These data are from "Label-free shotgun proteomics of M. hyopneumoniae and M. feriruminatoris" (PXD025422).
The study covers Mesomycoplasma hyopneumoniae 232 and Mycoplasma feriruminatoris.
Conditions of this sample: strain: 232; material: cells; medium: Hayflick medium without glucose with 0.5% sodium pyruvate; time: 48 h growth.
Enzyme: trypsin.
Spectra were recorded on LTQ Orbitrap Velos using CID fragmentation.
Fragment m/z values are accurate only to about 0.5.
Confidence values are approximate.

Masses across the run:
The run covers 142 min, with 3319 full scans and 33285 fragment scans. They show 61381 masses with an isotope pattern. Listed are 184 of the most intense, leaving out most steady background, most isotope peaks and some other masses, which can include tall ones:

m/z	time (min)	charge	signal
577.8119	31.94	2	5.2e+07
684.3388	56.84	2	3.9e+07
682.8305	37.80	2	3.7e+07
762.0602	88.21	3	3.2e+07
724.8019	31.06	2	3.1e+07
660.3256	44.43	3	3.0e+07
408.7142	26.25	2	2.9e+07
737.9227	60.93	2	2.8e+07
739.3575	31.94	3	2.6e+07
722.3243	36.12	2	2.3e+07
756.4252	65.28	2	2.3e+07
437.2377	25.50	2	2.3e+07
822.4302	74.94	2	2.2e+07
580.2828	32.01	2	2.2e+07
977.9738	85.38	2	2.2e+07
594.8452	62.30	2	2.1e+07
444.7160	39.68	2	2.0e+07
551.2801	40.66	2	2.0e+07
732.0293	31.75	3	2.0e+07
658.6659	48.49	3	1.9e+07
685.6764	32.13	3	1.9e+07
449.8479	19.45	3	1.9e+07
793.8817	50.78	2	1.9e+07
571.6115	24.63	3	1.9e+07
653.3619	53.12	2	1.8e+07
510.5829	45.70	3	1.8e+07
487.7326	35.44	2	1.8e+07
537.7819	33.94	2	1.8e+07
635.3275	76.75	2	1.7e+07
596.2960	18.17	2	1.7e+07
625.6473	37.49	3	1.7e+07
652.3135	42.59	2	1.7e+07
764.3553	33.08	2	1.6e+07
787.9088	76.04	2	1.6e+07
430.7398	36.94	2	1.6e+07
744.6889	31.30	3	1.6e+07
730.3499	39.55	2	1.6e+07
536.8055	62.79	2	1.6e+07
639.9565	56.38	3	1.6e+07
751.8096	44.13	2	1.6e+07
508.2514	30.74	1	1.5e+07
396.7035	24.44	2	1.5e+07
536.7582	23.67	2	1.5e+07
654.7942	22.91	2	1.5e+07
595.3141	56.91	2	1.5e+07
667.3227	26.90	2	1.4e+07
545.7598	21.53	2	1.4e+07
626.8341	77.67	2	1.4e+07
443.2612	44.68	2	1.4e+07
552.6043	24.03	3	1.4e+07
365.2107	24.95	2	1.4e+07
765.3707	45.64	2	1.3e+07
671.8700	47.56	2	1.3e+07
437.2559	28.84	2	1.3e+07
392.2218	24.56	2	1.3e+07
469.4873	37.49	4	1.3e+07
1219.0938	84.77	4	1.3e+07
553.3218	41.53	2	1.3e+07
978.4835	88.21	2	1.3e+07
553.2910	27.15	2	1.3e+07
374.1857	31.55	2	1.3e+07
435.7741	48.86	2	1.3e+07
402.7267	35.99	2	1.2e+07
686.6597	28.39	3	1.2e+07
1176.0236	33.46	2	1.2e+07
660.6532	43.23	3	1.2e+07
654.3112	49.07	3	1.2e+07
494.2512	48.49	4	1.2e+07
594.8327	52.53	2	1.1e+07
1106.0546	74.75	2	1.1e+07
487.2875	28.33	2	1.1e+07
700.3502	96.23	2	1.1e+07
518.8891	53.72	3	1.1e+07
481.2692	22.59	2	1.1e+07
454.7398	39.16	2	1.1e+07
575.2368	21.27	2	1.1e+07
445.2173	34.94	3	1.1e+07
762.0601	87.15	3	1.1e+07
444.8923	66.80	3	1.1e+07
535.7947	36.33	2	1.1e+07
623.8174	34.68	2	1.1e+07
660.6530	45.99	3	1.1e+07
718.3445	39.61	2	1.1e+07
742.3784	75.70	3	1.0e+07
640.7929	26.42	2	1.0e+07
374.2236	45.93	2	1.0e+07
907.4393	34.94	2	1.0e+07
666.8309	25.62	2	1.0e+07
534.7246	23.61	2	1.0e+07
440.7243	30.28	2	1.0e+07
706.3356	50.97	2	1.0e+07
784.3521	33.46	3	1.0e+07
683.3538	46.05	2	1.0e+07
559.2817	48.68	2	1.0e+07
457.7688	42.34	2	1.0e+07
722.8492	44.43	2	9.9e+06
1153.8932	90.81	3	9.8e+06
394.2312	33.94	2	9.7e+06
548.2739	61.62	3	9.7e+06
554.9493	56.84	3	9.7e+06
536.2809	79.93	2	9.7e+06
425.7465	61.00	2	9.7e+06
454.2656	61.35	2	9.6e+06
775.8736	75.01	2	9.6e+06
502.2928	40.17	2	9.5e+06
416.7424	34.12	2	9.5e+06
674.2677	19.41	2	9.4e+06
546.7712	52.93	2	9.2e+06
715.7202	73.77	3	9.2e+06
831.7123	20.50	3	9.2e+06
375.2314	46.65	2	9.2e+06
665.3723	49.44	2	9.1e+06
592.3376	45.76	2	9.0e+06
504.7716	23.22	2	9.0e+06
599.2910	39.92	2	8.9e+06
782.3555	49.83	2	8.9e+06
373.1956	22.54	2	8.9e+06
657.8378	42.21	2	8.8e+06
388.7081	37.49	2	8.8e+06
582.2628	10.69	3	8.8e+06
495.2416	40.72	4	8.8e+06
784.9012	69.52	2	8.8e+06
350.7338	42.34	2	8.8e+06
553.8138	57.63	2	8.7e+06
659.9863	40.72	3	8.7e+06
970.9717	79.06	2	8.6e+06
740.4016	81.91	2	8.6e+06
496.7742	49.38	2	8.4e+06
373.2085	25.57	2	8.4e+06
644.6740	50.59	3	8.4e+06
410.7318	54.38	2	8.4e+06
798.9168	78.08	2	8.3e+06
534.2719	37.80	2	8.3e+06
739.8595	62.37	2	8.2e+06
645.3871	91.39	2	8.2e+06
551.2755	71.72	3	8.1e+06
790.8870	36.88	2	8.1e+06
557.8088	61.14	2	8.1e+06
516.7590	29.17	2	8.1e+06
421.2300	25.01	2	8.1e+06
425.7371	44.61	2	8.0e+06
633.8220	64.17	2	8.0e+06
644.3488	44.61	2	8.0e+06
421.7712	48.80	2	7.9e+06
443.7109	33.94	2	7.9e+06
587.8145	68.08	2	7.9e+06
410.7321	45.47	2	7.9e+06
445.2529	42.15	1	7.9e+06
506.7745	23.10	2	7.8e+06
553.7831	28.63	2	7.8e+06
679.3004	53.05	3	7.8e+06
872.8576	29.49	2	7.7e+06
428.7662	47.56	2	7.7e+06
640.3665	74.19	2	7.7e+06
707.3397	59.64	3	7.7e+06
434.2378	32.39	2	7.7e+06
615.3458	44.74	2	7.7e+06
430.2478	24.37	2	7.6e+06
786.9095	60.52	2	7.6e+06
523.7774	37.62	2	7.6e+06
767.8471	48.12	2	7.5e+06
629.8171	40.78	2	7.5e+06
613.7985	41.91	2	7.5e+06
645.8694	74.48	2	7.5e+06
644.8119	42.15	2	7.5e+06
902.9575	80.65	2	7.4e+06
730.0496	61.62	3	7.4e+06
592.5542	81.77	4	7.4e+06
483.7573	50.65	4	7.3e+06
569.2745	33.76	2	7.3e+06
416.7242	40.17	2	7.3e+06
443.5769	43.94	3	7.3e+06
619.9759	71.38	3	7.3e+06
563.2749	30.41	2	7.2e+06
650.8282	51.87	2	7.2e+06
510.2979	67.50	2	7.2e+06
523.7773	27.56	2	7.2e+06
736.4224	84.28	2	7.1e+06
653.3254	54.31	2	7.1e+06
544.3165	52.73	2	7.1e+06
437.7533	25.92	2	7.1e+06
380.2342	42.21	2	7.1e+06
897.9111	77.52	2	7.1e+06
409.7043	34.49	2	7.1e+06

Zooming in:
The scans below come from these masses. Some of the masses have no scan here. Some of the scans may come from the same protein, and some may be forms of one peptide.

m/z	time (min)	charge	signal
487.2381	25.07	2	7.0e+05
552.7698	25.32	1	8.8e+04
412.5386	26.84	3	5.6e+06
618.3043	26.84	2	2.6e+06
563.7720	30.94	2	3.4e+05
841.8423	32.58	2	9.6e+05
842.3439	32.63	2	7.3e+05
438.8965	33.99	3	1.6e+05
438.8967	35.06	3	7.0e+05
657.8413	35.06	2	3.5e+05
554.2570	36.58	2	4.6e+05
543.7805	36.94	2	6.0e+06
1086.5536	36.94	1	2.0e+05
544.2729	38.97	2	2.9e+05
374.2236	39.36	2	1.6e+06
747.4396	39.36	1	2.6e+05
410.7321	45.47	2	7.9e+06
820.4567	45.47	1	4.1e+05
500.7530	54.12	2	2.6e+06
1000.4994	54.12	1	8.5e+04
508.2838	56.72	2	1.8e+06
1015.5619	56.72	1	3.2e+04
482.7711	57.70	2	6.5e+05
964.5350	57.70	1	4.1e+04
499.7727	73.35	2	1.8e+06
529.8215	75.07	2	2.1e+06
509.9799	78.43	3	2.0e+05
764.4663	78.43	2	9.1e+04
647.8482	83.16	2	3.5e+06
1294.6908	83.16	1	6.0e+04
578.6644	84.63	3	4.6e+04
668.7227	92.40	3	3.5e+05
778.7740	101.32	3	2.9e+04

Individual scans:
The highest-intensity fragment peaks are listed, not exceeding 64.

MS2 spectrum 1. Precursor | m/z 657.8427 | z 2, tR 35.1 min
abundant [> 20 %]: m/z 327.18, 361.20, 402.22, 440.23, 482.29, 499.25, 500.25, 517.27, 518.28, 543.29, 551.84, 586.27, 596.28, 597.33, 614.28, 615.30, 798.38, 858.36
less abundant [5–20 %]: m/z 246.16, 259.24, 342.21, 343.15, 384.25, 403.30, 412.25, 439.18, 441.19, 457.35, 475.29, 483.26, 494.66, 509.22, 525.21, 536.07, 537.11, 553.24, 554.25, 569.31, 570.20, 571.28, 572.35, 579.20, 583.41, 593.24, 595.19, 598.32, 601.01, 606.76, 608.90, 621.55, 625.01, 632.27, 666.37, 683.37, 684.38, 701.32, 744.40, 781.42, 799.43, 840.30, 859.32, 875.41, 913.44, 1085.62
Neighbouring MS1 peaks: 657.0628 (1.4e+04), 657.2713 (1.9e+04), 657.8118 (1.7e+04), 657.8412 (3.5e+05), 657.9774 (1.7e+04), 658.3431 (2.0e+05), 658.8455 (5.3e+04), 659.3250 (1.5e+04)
Ranking:
1. LVNINEN[Deamidated]DRAR	high, 99%
Protein: PB1 domain-containing protein (mhp683, Q5ZZM4, Mesomycoplasma hyopneumoniae)
Explained peaks:
246.16 → y2
327.18 → b3
384.25 → y3-H2O
402.22 → y3
403.30 → y3 isotope
412.25 → a4
440.23 → b4
499.25 → y4-H2O
500.25 → y4-H2O isotope
517.27 → y4
518.28 → y4 isotope
551.84 → y9(2+)
554.25 → b5
632.27 → y5
666.37 → b6-NH3
683.37 → b6
781.42 → b7-NH3
798.38 → b7
799.43 → b7 isotope
858.36 → y7-NH3
859.32 → y7-NH3 isotope
875.41 → y7
913.44 → b8

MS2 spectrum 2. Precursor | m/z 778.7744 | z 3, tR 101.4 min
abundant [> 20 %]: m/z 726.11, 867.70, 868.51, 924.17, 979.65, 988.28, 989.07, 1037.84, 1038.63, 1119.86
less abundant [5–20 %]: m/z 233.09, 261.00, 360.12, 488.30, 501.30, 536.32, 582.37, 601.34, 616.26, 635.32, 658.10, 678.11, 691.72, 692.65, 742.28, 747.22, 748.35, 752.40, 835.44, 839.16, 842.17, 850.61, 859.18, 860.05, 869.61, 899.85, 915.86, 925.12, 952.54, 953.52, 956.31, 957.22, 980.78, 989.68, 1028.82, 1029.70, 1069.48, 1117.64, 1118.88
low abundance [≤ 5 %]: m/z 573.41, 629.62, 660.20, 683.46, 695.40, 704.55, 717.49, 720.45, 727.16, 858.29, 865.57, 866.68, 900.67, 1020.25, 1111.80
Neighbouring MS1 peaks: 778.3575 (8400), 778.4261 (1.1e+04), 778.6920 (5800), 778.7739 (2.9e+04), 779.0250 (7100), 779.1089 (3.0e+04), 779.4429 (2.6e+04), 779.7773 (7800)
Ranking:
1. PYVQLGLIRDNLSLSEIIYK	high, 99%
Protein: PB1 domain-containing protein (mhp683, Q5ZZM4, Mesomycoplasma hyopneumoniae)
Explained peaks:
233.09 → a2
261.00 → b2
360.12 → b3
488.30 → b4
536.32 → y4
601.34 → b5
635.32 → b11(2+)
726.11 → y12(2+)
752.40 → y6
835.44 → b15(2+)
839.16 → y14(2+)
865.57 → y7
867.70 → y15(2+)
899.85 → b16(2+)
924.17 → y16(2+)
952.54 → y8
953.52 → y8 isotope
988.28 → y17(2+)
1028.82 → y18-H2O(2+)
1037.84 → y18(2+)

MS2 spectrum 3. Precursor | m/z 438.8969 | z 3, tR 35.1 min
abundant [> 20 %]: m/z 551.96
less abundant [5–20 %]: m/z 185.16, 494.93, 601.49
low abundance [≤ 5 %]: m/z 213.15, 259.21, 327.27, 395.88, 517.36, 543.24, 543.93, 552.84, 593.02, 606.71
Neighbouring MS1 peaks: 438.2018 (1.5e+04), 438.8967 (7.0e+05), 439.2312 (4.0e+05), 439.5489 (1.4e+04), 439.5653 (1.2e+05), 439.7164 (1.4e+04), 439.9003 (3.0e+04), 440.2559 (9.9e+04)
Ranking:
1. LVNINEN[Deamidated]DRAR	medium, 65%
2. LVNIN[Deamidated]ENDRAR	very low, 25%
Same sequence; the site is what is uncertain.
Protein: PB1 domain-containing protein (mhp683, Q5ZZM4, Mesomycoplasma hyopneumoniae)
Explained peaks, taking the likeliest candidate:
185.16 → a2
213.15 → b2
259.21 → y4(2+)
327.27 → b3
494.93 → y8(2+)
551.96 → y9(2+)
601.49 → y10(2+)

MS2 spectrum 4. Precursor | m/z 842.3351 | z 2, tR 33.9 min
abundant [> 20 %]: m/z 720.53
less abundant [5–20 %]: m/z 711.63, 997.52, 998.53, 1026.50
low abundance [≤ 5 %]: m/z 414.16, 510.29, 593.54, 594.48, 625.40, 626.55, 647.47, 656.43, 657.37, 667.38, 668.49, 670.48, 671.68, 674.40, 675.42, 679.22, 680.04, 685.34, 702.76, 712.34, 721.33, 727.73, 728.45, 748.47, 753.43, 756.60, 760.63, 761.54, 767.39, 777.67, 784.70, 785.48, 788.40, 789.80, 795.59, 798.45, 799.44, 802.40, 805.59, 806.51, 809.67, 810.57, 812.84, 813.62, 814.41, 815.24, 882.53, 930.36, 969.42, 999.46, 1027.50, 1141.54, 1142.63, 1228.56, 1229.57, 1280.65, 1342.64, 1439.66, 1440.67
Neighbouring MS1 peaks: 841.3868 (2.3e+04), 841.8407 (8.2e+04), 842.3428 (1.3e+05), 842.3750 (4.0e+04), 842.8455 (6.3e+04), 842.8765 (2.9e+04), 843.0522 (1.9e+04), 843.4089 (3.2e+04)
Ranking:
1. N[Deamidated]EPNSN[Deamidated]GSEQDSFEK	medium, 80%
2. NEPNSN[Deamidated]GSEQDSFEK selected as M+1	very low, 10%
Protein: PB1 domain-containing protein (mhp683, Q5ZZM4, Mesomycoplasma hyopneumoniae)
Explained peaks, taking the likeliest candidate:
510.29 → y4
625.40 → y5
626.55 → y5 isotope
711.63 → y13-H2O(2+)
720.53 → y13(2+)
753.43 → y6
882.53 → y7
969.42 → y8
1026.50 → y9
1027.50 → y9 isotope
1141.54 → y10
1142.63 → y10 isotope
1228.56 → y11
1229.57 → y11 isotope
1439.66 → y13
1440.67 → y13 isotope

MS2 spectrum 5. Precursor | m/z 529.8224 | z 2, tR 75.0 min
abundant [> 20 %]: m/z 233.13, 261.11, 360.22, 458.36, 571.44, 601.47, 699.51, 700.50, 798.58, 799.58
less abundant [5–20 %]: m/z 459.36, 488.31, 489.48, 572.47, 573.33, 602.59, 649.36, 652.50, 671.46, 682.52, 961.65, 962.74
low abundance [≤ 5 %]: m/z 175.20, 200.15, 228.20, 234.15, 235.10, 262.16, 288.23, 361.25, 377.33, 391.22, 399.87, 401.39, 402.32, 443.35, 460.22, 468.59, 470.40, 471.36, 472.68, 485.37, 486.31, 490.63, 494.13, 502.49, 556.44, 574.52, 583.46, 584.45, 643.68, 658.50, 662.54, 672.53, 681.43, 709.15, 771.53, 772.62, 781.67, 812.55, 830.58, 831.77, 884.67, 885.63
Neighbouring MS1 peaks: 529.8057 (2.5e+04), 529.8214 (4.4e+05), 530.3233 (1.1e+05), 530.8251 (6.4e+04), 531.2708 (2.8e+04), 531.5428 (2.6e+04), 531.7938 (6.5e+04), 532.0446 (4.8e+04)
Against scan 2, the neutral mass is about 1275.67 Da lighter. Shared peaks include scan 2's b2, b3, b4 and b5.
Ranking:
1. PYVQLGLIR	high, 99%
Protein: PB1 domain-containing protein (mhp683, Q5ZZM4, Mesomycoplasma hyopneumoniae)
Explained peaks:
175.20 → y1
233.13 → a2
261.11 → b2
288.23 → y2
360.22 → b3
361.25 → b3 isotope
401.39 → y3
458.36 → y4
459.36 → y4 isotope
471.36 → b4-NH3
488.31 → b4
489.48 → b4 isotope
571.44 → y5
572.47 → y5 isotope
583.46 → b5-H2O
584.45 → b5-NH3
601.47 → b5
602.59 → b5 isotope
658.50 → b6
682.52 → y6-NH3
699.51 → y6
700.50 → y6 isotope
771.53 → b7
772.62 → b7 isotope
798.58 → y7
799.58 → y7 isotope
884.67 → b8
885.63 → b8 isotope
961.65 → y8
962.74 → y8 isotope

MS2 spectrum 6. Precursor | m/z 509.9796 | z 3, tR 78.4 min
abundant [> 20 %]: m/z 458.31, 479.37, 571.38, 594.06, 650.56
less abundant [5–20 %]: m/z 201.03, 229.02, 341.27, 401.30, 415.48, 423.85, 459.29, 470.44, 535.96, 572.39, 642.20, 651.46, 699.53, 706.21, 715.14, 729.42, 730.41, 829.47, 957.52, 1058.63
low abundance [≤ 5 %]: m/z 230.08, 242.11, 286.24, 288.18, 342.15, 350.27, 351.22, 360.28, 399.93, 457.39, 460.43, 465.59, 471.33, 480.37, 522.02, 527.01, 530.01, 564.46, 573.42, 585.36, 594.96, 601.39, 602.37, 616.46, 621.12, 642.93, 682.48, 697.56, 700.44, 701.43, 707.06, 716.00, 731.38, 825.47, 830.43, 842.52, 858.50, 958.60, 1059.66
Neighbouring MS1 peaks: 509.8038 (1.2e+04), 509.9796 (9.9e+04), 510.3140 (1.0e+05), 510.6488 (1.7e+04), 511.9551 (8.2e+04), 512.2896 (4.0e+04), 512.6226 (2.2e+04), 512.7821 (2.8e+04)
Compared with scan 5, the neutral mass is about 469.29 Da heavier. The peaks in common include that scan's y2, y3, y4, y5 and y6. Shifted by that mass: scan 5's b3 to 829.47 (b7 here), b4 to 957.52 (b8 here).
Ranking:
1. VEIKPYVQLGLIR	high, 99%
Protein: PB1 domain-containing protein (mhp683, Q5ZZM4, Mesomycoplasma hyopneumoniae)
Explained peaks:
201.03 → a2 or y3(2+)
229.02 → b2
286.24 → y5(2+)
288.18 → y2
401.30 → y3
415.48 → b7(2+)
458.31 → y4
459.29 → y4 isotope
470.44 → b8-H2O(2+) or b4
479.37 → b8(2+)
530.01 → y9(2+)
535.96 → b9(2+)
564.46 → b10(2+)
571.38 → y5
572.39 → y5 isotope
594.06 → y10(2+)
650.56 → y11(2+)
699.53 → y6
700.44 → y6 isotope
715.14 → y12(2+)
829.47 → b7
830.43 → b7 isotope
957.52 → b8
958.60 → b8 isotope
1058.63 → y9
1059.66 → y9 isotope

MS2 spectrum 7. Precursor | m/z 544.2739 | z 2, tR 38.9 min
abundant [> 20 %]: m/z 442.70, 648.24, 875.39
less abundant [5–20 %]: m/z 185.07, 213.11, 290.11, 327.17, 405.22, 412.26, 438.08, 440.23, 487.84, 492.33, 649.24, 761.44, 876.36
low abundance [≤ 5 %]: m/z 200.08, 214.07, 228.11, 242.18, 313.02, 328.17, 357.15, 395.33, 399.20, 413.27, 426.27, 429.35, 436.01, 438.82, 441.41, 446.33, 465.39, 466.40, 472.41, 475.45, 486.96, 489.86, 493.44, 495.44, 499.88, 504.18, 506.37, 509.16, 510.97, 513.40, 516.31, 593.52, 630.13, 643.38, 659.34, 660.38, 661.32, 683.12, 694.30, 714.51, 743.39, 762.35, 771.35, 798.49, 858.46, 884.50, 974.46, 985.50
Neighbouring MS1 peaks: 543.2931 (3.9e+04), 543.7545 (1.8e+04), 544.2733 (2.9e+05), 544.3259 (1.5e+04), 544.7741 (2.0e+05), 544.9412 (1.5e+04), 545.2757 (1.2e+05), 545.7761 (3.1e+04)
Compared with scan 1, this peptide measures about 227.14 Da lighter. The peaks in common include that scan's b3, b4 and b7. Moved by the same mass, divided by the ion's charge: that scan's y4 to 290.11 (y2 here), y5 to 405.22 (y3 here), y7 to 648.24 (y5 here), y9(2+) to 438.08 (y7(2+) here).
Ranking:
1. LVNINEN[Deamidated]DR	high, 98%
Protein: PB1 domain-containing protein (mhp683, Q5ZZM4, Mesomycoplasma hyopneumoniae)
Explained peaks:
185.07 → a2
213.11 → b2
290.11 → y2
327.17 → b3
405.22 → y3
412.26 → a4
438.08 → y7(2+)
440.23 → b4
487.84 → y8(2+)
648.24 → y5
649.24 → y5 isotope
761.44 → y6
762.35 → y6 isotope
798.49 → b7
875.39 → y7
876.36 → y7 isotope

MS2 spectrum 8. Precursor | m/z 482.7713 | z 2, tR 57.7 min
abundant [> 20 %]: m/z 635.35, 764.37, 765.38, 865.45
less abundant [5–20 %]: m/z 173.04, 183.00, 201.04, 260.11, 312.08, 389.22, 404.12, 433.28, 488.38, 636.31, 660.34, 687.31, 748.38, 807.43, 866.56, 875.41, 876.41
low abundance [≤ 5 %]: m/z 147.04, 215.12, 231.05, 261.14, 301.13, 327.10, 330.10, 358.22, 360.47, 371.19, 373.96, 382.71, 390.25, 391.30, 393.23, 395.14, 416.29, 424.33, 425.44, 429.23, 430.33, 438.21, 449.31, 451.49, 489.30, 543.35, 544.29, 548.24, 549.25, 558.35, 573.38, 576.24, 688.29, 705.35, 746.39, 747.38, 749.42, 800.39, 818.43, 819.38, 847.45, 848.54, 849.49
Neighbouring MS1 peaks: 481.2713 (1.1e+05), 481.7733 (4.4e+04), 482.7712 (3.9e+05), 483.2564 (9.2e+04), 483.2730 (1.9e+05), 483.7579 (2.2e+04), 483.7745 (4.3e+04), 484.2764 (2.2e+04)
Ranking:
1. VTEFVEIK	high, 99%
Protein: PB1 domain-containing protein (mhp683, Q5ZZM4, Mesomycoplasma hyopneumoniae)
Explained peaks:
173.04 → a2
183.00 → b2-H2O
201.04 → b2
260.11 → y2
312.08 → b3-H2O
330.10 → b3
371.19 → y3-H2O
389.22 → y3
390.25 → y3 isotope
433.28 → y7(2+)
488.38 → y4
489.30 → y4 isotope
558.35 → b5-H2O
576.24 → b5
635.35 → y5
636.31 → y5 isotope
687.31 → b6-H2O
705.35 → b6
746.39 → y6-H2O
747.38 → y6-NH3
764.37 → y6
765.38 → y6 isotope
818.43 → b7
819.38 → b7 isotope
847.45 → y7-H2O
848.54 → y7-H2O isotope
865.45 → y7
866.56 → y7 isotope

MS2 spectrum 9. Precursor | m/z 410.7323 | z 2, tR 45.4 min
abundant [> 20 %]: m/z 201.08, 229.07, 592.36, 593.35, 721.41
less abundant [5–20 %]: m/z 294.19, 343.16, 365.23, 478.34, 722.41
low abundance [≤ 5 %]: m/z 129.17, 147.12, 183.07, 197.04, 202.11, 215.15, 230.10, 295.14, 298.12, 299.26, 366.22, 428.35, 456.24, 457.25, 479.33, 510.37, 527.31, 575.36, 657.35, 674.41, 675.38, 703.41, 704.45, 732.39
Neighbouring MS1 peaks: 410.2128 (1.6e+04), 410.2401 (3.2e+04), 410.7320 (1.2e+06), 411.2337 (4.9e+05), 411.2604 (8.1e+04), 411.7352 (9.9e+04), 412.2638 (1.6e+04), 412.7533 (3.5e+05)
Ranking:
1. VENLAFK	high, 99%
Protein: PB1 domain-containing protein (mhp683, Q5ZZM4, Mesomycoplasma hyopneumoniae)
Explained peaks:
147.12 → y1
201.08 → a2
229.07 → b2
294.19 → y2
343.16 → b3
365.23 → y3
366.22 → y3 isotope
428.35 → a4
456.24 → b4
478.34 → y4
479.33 → y4 isotope
510.37 → b5-NH3
527.31 → b5
575.36 → y5-NH3
592.36 → y5
593.35 → y5 isotope
657.35 → b6-NH3
674.41 → b6
675.38 → b6 isotope
703.41 → y6-H2O
721.41 → y6
722.41 → y6 isotope

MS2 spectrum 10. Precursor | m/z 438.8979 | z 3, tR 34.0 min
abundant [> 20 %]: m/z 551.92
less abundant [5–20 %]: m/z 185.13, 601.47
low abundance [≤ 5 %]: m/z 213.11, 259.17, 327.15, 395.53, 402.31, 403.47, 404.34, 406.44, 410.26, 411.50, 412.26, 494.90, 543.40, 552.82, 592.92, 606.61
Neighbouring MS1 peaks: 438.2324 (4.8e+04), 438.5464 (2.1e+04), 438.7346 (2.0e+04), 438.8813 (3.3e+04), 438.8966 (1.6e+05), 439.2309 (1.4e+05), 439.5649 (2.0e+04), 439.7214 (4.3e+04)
Against scan 7, this peptide measures about 227.14 Da heavier. The peaks in common include that scan's b2. Moved by the same mass, divided by the ion's charge: scan 7's y7(2+) to 551.92 (y9(2+) here), y8(2+) to 601.47 (y10(2+) here).
Ranking:
1. LVNINEN[Deamidated]DRAR	medium, 65%
2. LVNIN[Deamidated]ENDRAR	very low, 30%
Same sequence; the site is what is uncertain.
Protein: PB1 domain-containing protein (mhp683, Q5ZZM4, Mesomycoplasma hyopneumoniae)
Explained peaks, taking the likeliest candidate:
185.13 → a2
213.11 → b2
259.17 → y4(2+)
494.90 → y8(2+)
551.92 → y9(2+)
601.47 → y10(2+)

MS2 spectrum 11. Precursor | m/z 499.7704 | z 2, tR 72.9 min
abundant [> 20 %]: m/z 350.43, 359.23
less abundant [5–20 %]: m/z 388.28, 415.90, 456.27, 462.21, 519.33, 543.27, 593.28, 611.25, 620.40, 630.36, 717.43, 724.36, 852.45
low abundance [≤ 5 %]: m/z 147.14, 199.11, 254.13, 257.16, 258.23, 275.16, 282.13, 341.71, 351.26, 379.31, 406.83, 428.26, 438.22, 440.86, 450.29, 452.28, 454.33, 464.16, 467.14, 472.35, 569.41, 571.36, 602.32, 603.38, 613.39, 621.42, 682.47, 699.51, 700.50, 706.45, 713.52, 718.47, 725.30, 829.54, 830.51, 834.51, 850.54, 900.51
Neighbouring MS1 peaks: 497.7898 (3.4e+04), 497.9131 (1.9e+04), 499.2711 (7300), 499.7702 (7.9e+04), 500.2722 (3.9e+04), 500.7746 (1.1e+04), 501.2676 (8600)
Ranking:
1. [Gln->pyro-Glu]-QGLPTMLQK	high, 99%
Protein: PB1 domain-containing protein (mhp683, Q5ZZM4, Mesomycoplasma hyopneumoniae)
Explained peaks:
254.13 → a3
258.23 → y2-NH3
275.16 → y2
282.13 → b3
350.43 → y6-H2O(2+)
359.23 → y6(2+)
379.31 → b4
388.28 → y3
415.90 → y7(2+)
462.21 → b5-H2O
519.33 → y4
593.28 → b6-H2O
611.25 → b6
620.40 → y5
621.42 → y5 isotope
699.51 → y6-H2O
700.50 → y6-H2O isotope
717.43 → y6
718.47 → y6 isotope
724.36 → b7
725.30 → b7 isotope
852.45 → b8

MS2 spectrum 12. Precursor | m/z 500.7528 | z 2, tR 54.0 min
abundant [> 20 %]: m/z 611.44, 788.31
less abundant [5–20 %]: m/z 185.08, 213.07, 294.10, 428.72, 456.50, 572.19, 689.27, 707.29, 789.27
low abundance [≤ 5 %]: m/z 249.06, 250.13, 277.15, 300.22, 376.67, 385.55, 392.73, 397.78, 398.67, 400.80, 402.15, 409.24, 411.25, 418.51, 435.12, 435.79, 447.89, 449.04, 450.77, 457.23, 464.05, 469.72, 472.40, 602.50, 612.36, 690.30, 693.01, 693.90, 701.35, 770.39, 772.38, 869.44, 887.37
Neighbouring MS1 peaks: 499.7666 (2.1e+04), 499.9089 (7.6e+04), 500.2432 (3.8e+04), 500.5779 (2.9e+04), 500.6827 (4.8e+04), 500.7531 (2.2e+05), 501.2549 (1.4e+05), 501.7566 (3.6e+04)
Ranking:
1. LVSEYDFK	high, 99%
Protein: PB1 domain-containing protein (mhp683, Q5ZZM4, Mesomycoplasma hyopneumoniae)
Explained peaks:
185.08 → a2
213.07 → b2
294.10 → y2
572.19 → y4
689.27 → b6-H2O
690.30 → b6-H2O isotope
701.35 → y5
707.29 → b6
788.31 → y6
789.27 → y6 isotope
887.37 → y7

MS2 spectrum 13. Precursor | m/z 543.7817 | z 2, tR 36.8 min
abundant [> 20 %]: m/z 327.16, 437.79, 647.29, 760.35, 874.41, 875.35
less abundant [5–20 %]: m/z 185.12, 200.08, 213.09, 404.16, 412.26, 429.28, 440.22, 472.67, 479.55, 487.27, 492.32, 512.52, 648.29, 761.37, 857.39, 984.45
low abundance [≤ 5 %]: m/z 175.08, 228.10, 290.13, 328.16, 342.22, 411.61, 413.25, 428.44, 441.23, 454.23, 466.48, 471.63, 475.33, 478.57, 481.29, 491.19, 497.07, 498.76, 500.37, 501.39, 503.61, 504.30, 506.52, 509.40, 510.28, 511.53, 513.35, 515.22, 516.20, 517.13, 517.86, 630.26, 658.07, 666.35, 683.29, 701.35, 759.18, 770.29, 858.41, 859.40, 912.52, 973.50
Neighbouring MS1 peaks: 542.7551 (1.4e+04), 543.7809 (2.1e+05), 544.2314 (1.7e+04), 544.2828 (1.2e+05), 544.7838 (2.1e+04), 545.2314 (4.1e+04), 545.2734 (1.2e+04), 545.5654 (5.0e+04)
Compared with scan 7, this peptide measures about 0.98 Da lighter. Shared peaks include scan 7's b2, b3, b4, y2 and y7(2+).
Ranking:
1. LVNINENDR	high, 99%
Protein: PB1 domain-containing protein (mhp683, Q5ZZM4, Mesomycoplasma hyopneumoniae)
Explained peaks:
175.08 → y1
185.12 → a2
213.09 → b2
290.13 → y2
327.16 → b3
404.16 → y3
412.26 → a4
437.79 → y7(2+)
440.22 → b4
441.23 → b4 isotope
487.27 → y8(2+)
515.22 → y4-H2O
630.26 → y5-NH3
647.29 → y5
648.29 → y5 isotope
666.35 → b6-NH3
683.29 → b6
760.35 → y6
761.37 → y6 isotope
857.39 → y7-NH3
858.41 → y7-NH3 isotope
874.41 → y7
875.35 → y7 isotope
912.52 → b8
973.50 → y8

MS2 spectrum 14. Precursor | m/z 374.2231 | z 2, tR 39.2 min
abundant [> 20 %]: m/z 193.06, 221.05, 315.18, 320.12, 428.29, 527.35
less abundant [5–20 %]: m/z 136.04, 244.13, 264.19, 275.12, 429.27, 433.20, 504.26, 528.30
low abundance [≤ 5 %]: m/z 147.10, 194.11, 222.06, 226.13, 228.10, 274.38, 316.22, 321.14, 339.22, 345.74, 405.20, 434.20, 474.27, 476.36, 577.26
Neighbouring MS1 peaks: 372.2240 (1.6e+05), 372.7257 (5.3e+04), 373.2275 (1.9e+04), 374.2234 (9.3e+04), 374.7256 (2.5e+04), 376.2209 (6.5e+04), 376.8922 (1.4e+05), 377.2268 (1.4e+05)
Ranking:
1. GYVLAPK	high, 99%
Protein: PB1 domain-containing protein (mhp683, Q5ZZM4, Mesomycoplasma hyopneumoniae)
Explained peaks:
136.04 → Y immonium
147.10 → y1
193.06 → a2
221.05 → b2
244.13 → y2
264.19 → y5(2+)
315.18 → y3
320.12 → b3
345.74 → y6(2+)
428.29 → y4
429.27 → y4 isotope
433.20 → b4
434.20 → b4 isotope
504.26 → b5
527.35 → y5
528.30 → y5 isotope

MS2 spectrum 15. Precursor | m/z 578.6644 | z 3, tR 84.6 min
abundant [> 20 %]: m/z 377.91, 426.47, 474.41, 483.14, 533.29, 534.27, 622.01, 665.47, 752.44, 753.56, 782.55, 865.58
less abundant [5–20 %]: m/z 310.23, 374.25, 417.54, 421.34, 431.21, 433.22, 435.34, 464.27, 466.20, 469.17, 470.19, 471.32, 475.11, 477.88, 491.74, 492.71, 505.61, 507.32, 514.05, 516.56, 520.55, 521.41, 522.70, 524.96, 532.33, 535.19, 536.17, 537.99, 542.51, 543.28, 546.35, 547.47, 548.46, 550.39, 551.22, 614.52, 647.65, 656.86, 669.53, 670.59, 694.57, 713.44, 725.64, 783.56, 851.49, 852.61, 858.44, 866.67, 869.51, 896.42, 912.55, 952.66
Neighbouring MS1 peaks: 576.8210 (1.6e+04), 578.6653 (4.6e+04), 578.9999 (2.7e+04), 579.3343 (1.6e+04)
Relative to scan 2, the neutral mass is about 600.33 Da lighter. Shared peaks include that scan's y6, y7 and y8.
Ranking:
1. GLIRDNLSLSEIIYK	high, 99%
Protein: PB1 domain-containing protein (mhp683, Q5ZZM4, Mesomycoplasma hyopneumoniae)
Explained peaks:
310.23 → y2
426.47 → b8-H2O(2+)
433.22 → y7(2+)
435.34 → b8(2+)
533.29 → y9(2+)
665.47 → y5
669.53 → b6
752.44 → y6
753.56 → y6 isotope
782.55 → b7 or y13(2+)
865.58 → y7
866.67 → y7 isotope
869.51 → b8
952.66 → y8

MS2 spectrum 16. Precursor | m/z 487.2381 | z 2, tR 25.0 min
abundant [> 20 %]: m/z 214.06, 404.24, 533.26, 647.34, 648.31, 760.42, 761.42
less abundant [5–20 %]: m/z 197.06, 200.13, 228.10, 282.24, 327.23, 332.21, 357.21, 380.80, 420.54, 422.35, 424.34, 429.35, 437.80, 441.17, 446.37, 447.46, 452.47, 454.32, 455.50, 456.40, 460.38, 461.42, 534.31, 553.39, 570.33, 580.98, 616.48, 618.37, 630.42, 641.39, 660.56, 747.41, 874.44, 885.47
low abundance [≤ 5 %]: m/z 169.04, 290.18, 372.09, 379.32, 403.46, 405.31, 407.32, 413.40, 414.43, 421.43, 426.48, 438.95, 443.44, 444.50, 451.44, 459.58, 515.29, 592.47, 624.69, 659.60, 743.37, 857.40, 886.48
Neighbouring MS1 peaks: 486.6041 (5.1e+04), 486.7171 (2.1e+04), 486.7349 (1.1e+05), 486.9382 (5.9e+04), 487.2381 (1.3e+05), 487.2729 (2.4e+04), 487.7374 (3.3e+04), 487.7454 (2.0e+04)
Relative to scan 13, this peptide measures about 113.09 Da lighter. The peaks in common include scan 13's y2, y3, y5, y6, y7 and y7(2+). Moved by the same mass: that scan's b3 to 214.06 (b2 here), b4 to 327.23 (b3 here), b6 to 570.33 (b5 here).
Ranking:
1. VNINENDR	high, 99%
Protein: PB1 domain-containing protein (mhp683, Q5ZZM4, Mesomycoplasma hyopneumoniae)
Explained peaks:
197.06 → b2-NH3
214.06 → b2
290.18 → y2
327.23 → b3
380.80 → y6(2+)
404.24 → y3
405.31 → y3 isotope
424.34 → b4-NH3
437.80 → y7(2+)
515.29 → y4-H2O
533.26 → y4
534.31 → y4 isotope
570.33 → b5
647.34 → y5
648.31 → y5 isotope
743.37 → y6-NH3
760.42 → y6
761.42 → y6 isotope
857.40 → y7-NH3
874.44 → y7

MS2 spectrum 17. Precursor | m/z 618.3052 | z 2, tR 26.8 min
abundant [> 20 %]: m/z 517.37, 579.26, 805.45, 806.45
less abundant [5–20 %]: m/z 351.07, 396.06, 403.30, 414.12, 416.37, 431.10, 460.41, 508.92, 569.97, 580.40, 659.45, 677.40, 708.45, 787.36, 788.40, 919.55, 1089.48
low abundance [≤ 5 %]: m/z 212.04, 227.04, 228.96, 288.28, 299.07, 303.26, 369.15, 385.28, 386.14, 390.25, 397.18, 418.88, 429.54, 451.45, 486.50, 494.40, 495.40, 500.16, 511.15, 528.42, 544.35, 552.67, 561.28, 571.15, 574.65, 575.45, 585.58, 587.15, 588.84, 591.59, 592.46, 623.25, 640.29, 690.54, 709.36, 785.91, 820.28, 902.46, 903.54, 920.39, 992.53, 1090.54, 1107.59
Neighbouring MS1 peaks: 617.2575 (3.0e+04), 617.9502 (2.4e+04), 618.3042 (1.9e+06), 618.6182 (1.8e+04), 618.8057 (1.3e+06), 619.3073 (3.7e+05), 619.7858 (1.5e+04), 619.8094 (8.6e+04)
Ranking:
1. SDNNPEYLRK	high, 99%
Protein: PB1 domain-containing protein (mhp683, Q5ZZM4, Mesomycoplasma hyopneumoniae)
Explained peaks:
299.07 → b3-H2O
303.26 → y2
403.30 → y6(2+) or a4
414.12 → b4-NH3
416.37 → y3
431.10 → b4
460.41 → y7(2+)
511.15 → b5-NH3
517.37 → y8(2+)
579.26 → y4
580.40 → y4 isotope
640.29 → b6-NH3
708.45 → y5
709.36 → y5 isotope
805.45 → y6
806.45 → y6 isotope
820.28 → b7
902.46 → y7-NH3
903.54 → y7-NH3 isotope
919.55 → y7
920.39 → y7 isotope
1089.48 → b9
1090.54 → b9 isotope

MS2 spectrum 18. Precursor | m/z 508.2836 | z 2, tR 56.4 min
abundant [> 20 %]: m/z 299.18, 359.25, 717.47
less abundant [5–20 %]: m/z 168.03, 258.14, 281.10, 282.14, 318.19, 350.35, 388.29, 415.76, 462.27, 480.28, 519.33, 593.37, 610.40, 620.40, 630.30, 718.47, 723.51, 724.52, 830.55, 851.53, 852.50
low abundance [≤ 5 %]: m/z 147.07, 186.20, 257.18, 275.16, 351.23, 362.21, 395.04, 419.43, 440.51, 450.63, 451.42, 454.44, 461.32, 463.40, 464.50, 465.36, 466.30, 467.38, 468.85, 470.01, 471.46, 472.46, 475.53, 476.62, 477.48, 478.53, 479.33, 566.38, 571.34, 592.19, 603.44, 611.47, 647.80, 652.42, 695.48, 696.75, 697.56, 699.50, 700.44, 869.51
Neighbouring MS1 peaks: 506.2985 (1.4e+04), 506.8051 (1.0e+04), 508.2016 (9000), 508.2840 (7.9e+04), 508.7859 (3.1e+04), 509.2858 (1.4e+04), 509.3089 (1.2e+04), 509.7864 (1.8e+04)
Relative to scan 11, this peptide measures about 17.03 Da heavier. The peaks in common include scan 11's y2, y3, y4, y5, y6, y6(2+) and y7(2+). Moved by the same mass: scan 11's b3 to 299.18.
Ranking:
1. QGLPTMLQK	high, 99%
Protein: PB1 domain-containing protein (mhp683, Q5ZZM4, Mesomycoplasma hyopneumoniae)
Explained peaks:
147.07 → y1
168.03 → b2-H2O
186.20 → b2
257.18 → y2-H2O
258.14 → y2-NH3
275.16 → y2
281.10 → b3-H2O
282.14 → b3-NH3
299.18 → b3
350.35 → y6-H2O(2+)
359.25 → y6(2+)
388.29 → y3
415.76 → y7(2+)
479.33 → b5-H2O
480.28 → b5-NH3
519.33 → y4
603.44 → y5-NH3
610.40 → b6-H2O
620.40 → y5
699.50 → y6-H2O
717.47 → y6
718.47 → y6 isotope
723.51 → b7-H2O
830.55 → y7
851.53 → b8-H2O

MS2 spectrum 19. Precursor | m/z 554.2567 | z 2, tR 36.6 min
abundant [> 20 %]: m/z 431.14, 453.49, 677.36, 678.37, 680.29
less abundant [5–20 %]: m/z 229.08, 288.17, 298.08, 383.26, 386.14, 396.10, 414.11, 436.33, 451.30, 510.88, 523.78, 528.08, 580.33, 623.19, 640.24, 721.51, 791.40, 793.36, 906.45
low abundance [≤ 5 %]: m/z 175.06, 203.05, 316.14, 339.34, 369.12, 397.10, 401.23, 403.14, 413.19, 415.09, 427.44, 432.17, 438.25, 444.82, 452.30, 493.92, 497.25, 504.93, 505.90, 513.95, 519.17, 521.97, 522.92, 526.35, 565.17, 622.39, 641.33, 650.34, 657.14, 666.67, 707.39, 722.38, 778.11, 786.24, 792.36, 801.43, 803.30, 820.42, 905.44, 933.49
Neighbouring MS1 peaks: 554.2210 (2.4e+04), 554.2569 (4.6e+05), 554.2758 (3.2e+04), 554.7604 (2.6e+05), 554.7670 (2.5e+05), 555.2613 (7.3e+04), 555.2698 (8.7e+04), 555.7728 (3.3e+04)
Compared with scan 17, this peptide measures about 128.10 Da lighter. Recurring here: that scan's b4 and b7. Shifted by that mass: that scan's y3 to 288.17 (y2 here), y4 to 451.30 (y3 here), y5 to 580.33 (y4 here), y6 to 677.36 (y5 here), y7 to 791.40 (y6 here).
Ranking:
1. SDNNPEYLR	high, 99%
Protein: PB1 domain-containing protein (mhp683, Q5ZZM4, Mesomycoplasma hyopneumoniae)
Explained peaks:
203.05 → b2
288.17 → y2
396.10 → y6(2+)
403.14 → a4
413.19 → b4-H2O
414.11 → b4-NH3
415.09 → b4-NH3 isotope
431.14 → b4
432.17 → b4 isotope
451.30 → y3
452.30 → y3 isotope
453.49 → y7(2+)
580.33 → y4
640.24 → b6-NH3
641.33 → b6-NH3 isotope
677.36 → y5
678.37 → y5 isotope
791.40 → y6
803.30 → b7-NH3
820.42 → b7
933.49 → b8

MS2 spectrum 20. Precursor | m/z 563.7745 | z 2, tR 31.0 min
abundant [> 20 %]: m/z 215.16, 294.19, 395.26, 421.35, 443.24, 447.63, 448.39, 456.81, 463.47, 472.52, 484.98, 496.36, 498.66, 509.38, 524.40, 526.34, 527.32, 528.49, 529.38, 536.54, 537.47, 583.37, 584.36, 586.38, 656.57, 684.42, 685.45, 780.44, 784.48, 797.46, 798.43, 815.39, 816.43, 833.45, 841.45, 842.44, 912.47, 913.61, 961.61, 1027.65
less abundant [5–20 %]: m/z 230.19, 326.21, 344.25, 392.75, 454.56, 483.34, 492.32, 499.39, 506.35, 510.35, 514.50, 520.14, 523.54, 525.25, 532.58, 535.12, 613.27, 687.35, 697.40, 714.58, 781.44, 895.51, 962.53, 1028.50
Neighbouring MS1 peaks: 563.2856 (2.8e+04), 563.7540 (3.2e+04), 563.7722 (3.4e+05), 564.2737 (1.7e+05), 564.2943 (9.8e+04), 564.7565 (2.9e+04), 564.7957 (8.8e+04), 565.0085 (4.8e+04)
Ranking:
1. VDNNTSTTKF	high, 99%
Protein: PB1 domain-containing protein (mhp683, Q5ZZM4, Mesomycoplasma hyopneumoniae)
Explained peaks:
215.16 → b2
294.19 → y2
395.26 → y3
443.24 → b4
456.81 → y8(2+)
496.36 → y4
514.50 → y9(2+)
583.37 → y5
584.36 → y5 isotope
613.27 → b6-H2O
684.42 → y6
685.45 → y6 isotope
780.44 → y7-H2O
798.43 → y7
815.39 → b8-H2O
816.43 → b8-NH3
833.45 → b8
895.51 → y8-NH3
912.47 → y8
913.61 → y8 isotope
961.61 → b9
962.53 → b9 isotope
1027.65 → y9
1028.50 → y9 isotope

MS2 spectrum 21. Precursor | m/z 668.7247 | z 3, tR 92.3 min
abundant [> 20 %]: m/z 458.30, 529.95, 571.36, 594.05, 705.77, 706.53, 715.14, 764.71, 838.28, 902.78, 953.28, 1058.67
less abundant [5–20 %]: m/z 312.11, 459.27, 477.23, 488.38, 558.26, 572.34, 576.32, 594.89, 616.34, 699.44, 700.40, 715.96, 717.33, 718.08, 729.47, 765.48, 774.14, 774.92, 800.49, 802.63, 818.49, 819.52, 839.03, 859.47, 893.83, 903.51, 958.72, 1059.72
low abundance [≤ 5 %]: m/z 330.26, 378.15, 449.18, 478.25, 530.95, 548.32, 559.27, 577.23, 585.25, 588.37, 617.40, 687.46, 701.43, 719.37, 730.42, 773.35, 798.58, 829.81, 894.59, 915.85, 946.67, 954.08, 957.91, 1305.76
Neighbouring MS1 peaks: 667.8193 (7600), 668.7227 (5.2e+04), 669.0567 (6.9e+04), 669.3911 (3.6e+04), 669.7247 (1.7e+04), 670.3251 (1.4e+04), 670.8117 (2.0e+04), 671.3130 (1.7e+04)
Relative to scan 6, the neutral mass is about 476.24 Da heavier. Recurring here: scan 6's y4, y5, y6, y9, y9(2+), y10(2+) and y12(2+). Shifted by that mass, divided by the ion's charge: that scan's b7 to 1305.76 (b11 here), b8(2+) to 717.33 (b12(2+) here), b9(2+) to 774.14 (b13(2+) here), b10(2+) to 802.63 (b14(2+) here).
Ranking:
1. VTEFVEIKPYVQLGLIR	high, 99%
Protein: PB1 domain-containing protein (mhp683, Q5ZZM4, Mesomycoplasma hyopneumoniae)
Explained peaks:
312.11 → b3-H2O
330.26 → b3
458.30 → y4
477.23 → b4
478.25 → b4 isotope
529.95 → y9(2+)
548.32 → a5
558.26 → b5-H2O
559.27 → b5-H2O isotope
571.36 → y5
572.34 → y5 isotope
576.32 → b5
577.23 → b5 isotope
594.05 → y10(2+)
699.44 → y6
700.40 → y6 isotope
715.14 → y12(2+)
717.33 → b12(2+)
764.71 → y13(2+)
774.14 → b13(2+)
798.58 → y7
800.49 → b7-H2O
802.63 → b14(2+)
818.49 → b7
819.52 → b7 isotope
838.28 → y14(2+)
902.78 → y15(2+)
946.67 → b8
953.28 → y16(2+)
1058.67 → y9
1059.72 → y9 isotope
1305.76 → b11

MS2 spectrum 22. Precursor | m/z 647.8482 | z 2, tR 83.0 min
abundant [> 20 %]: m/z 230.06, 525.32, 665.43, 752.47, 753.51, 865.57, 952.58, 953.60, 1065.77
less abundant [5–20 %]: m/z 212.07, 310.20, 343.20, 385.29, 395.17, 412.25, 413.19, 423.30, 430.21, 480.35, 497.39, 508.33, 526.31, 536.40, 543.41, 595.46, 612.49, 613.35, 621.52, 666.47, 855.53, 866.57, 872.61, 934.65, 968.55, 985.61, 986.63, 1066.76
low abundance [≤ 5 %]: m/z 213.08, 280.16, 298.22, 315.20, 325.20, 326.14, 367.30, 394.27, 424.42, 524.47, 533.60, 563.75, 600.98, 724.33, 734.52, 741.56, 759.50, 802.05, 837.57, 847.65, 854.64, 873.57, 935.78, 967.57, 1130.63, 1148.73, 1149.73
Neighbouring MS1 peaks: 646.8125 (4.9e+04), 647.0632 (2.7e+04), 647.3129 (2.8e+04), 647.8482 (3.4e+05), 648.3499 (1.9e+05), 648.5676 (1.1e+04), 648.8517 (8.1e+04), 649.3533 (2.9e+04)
Relative to scan 15, this peptide measures about 439.29 Da lighter. The peaks in common include that scan's y2, y5, y6, y7 and y8. Moved by the same mass: scan 15's b6 to 230.06 (b2 here), b8 to 430.21 (b4 here).
Ranking:
1. DNLSLSEIIYK	high, 99%
Protein: PB1 domain-containing protein (mhp683, Q5ZZM4, Mesomycoplasma hyopneumoniae)
Explained peaks:
212.07 → b2-H2O
230.06 → b2
310.20 → y2
315.20 → a3
325.20 → b3-H2O
326.14 → b3-NH3
343.20 → b3
412.25 → b4-H2O
423.30 → y3
424.42 → y3 isotope
430.21 → b4
525.32 → b5-H2O
536.40 → y4
543.41 → b5
612.49 → b6-H2O
665.43 → y5
666.47 → y5 isotope
734.52 → y6-H2O
752.47 → y6
753.51 → y6 isotope
759.50 → b7
855.53 → b8-NH3
865.57 → y7
866.57 → y7 isotope
872.61 → b8
873.57 → b8 isotope
934.65 → y8-H2O
935.78 → y8-H2O isotope
952.58 → y8
953.60 → y8 isotope
967.57 → b9-H2O
968.55 → b9-NH3
985.61 → b9
986.63 → b9 isotope
1065.77 → y9
1066.76 → y9 isotope
1130.63 → b10-H2O
1148.73 → b10
1149.73 → b10 isotope

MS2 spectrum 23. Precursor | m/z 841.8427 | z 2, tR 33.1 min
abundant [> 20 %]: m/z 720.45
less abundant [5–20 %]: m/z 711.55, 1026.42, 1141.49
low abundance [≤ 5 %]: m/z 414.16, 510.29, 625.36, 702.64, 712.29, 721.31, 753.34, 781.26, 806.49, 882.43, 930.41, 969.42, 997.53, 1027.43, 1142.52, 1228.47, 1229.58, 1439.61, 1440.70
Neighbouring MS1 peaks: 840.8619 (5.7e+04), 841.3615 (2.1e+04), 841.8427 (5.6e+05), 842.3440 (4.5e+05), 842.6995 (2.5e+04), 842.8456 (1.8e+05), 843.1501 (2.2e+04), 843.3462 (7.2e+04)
Ranking:
1. NEPNSN[Deamidated]GSEQDSFEK	fairly high, 95%
Protein: PB1 domain-containing protein (mhp683, Q5ZZM4, Mesomycoplasma hyopneumoniae)
Explained peaks:
510.29 → y4
625.36 → y5
711.55 → y13-H2O(2+)
720.45 → y13(2+)
753.34 → y6
882.43 → y7
930.41 → b9
969.42 → y8
1026.42 → y9
1027.43 → y9 isotope
1141.49 → y10
1142.52 → y10 isotope
1228.47 → y11
1229.58 → y11 isotope
1439.61 → y13
1440.70 → y13 isotope

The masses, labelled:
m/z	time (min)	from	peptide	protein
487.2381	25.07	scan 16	VNINENDR	mhp683
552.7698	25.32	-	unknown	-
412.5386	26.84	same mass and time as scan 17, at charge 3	SDNNPEYLRK	mhp683
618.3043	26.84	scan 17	SDNNPEYLRK	mhp683
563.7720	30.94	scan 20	VDNNTSTTKF	mhp683
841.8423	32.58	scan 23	NEPNSN[Deamidated]GSEQDSFEK	mhp683
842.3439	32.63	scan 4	N[Deamidated]EPNSN[Deamidated]GSEQDSFEK (modification uncertain)	mhp683
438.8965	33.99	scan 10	LVNINEN[Deamidated]DRAR (site uncertain)	mhp683
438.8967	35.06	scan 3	LVNINEN[Deamidated]DRAR (site uncertain)	mhp683
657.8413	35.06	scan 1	LVNINEN[Deamidated]DRAR	mhp683
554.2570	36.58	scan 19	SDNNPEYLR	mhp683
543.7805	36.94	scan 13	LVNINENDR	mhp683
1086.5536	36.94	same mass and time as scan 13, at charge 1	LVNINENDR	mhp683
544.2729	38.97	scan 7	LVNINEN[Deamidated]DR	mhp683
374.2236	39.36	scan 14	GYVLAPK	mhp683
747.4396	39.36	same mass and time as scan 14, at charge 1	GYVLAPK	mhp683
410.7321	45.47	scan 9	VENLAFK	mhp683
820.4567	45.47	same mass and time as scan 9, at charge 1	VENLAFK	mhp683
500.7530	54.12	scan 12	LVSEYDFK	mhp683
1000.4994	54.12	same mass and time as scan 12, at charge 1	LVSEYDFK	mhp683
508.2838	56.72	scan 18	QGLPTMLQK	mhp683
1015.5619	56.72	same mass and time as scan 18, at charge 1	QGLPTMLQK	mhp683
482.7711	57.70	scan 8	VTEFVEIK	mhp683
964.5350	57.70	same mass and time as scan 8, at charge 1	VTEFVEIK	mhp683
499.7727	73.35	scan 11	[Gln->pyro-Glu]-QGLPTMLQK	mhp683
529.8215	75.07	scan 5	PYVQLGLIR	mhp683
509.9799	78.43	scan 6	VEIKPYVQLGLIR	mhp683
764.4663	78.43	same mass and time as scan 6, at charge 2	VEIKPYVQLGLIR	mhp683
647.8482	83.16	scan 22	DNLSLSEIIYK	mhp683
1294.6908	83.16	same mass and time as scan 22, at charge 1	DNLSLSEIIYK	mhp683
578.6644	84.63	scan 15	GLIRDNLSLSEIIYK	mhp683
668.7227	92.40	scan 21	VTEFVEIKPYVQLGLIR	mhp683
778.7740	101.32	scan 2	PYVQLGLIRDNLSLSEIIYK	mhp683

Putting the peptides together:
- Scans 1, 2, 3, 4, 5, 6, 7, 8, 9, 10, 11, 12, 13, 14, 15, 16, 17, 18, 19, 20, 21, 22 and 23: 18 peptides of PB1 domain-containing protein (mhp683, Q5ZZM4, Mesomycoplasma hyopneumoniae). These scans cover residues 241-256, 268-278, 285-291, 313-320, 342-379, 393-402 and 409-423 of its 1194 residues.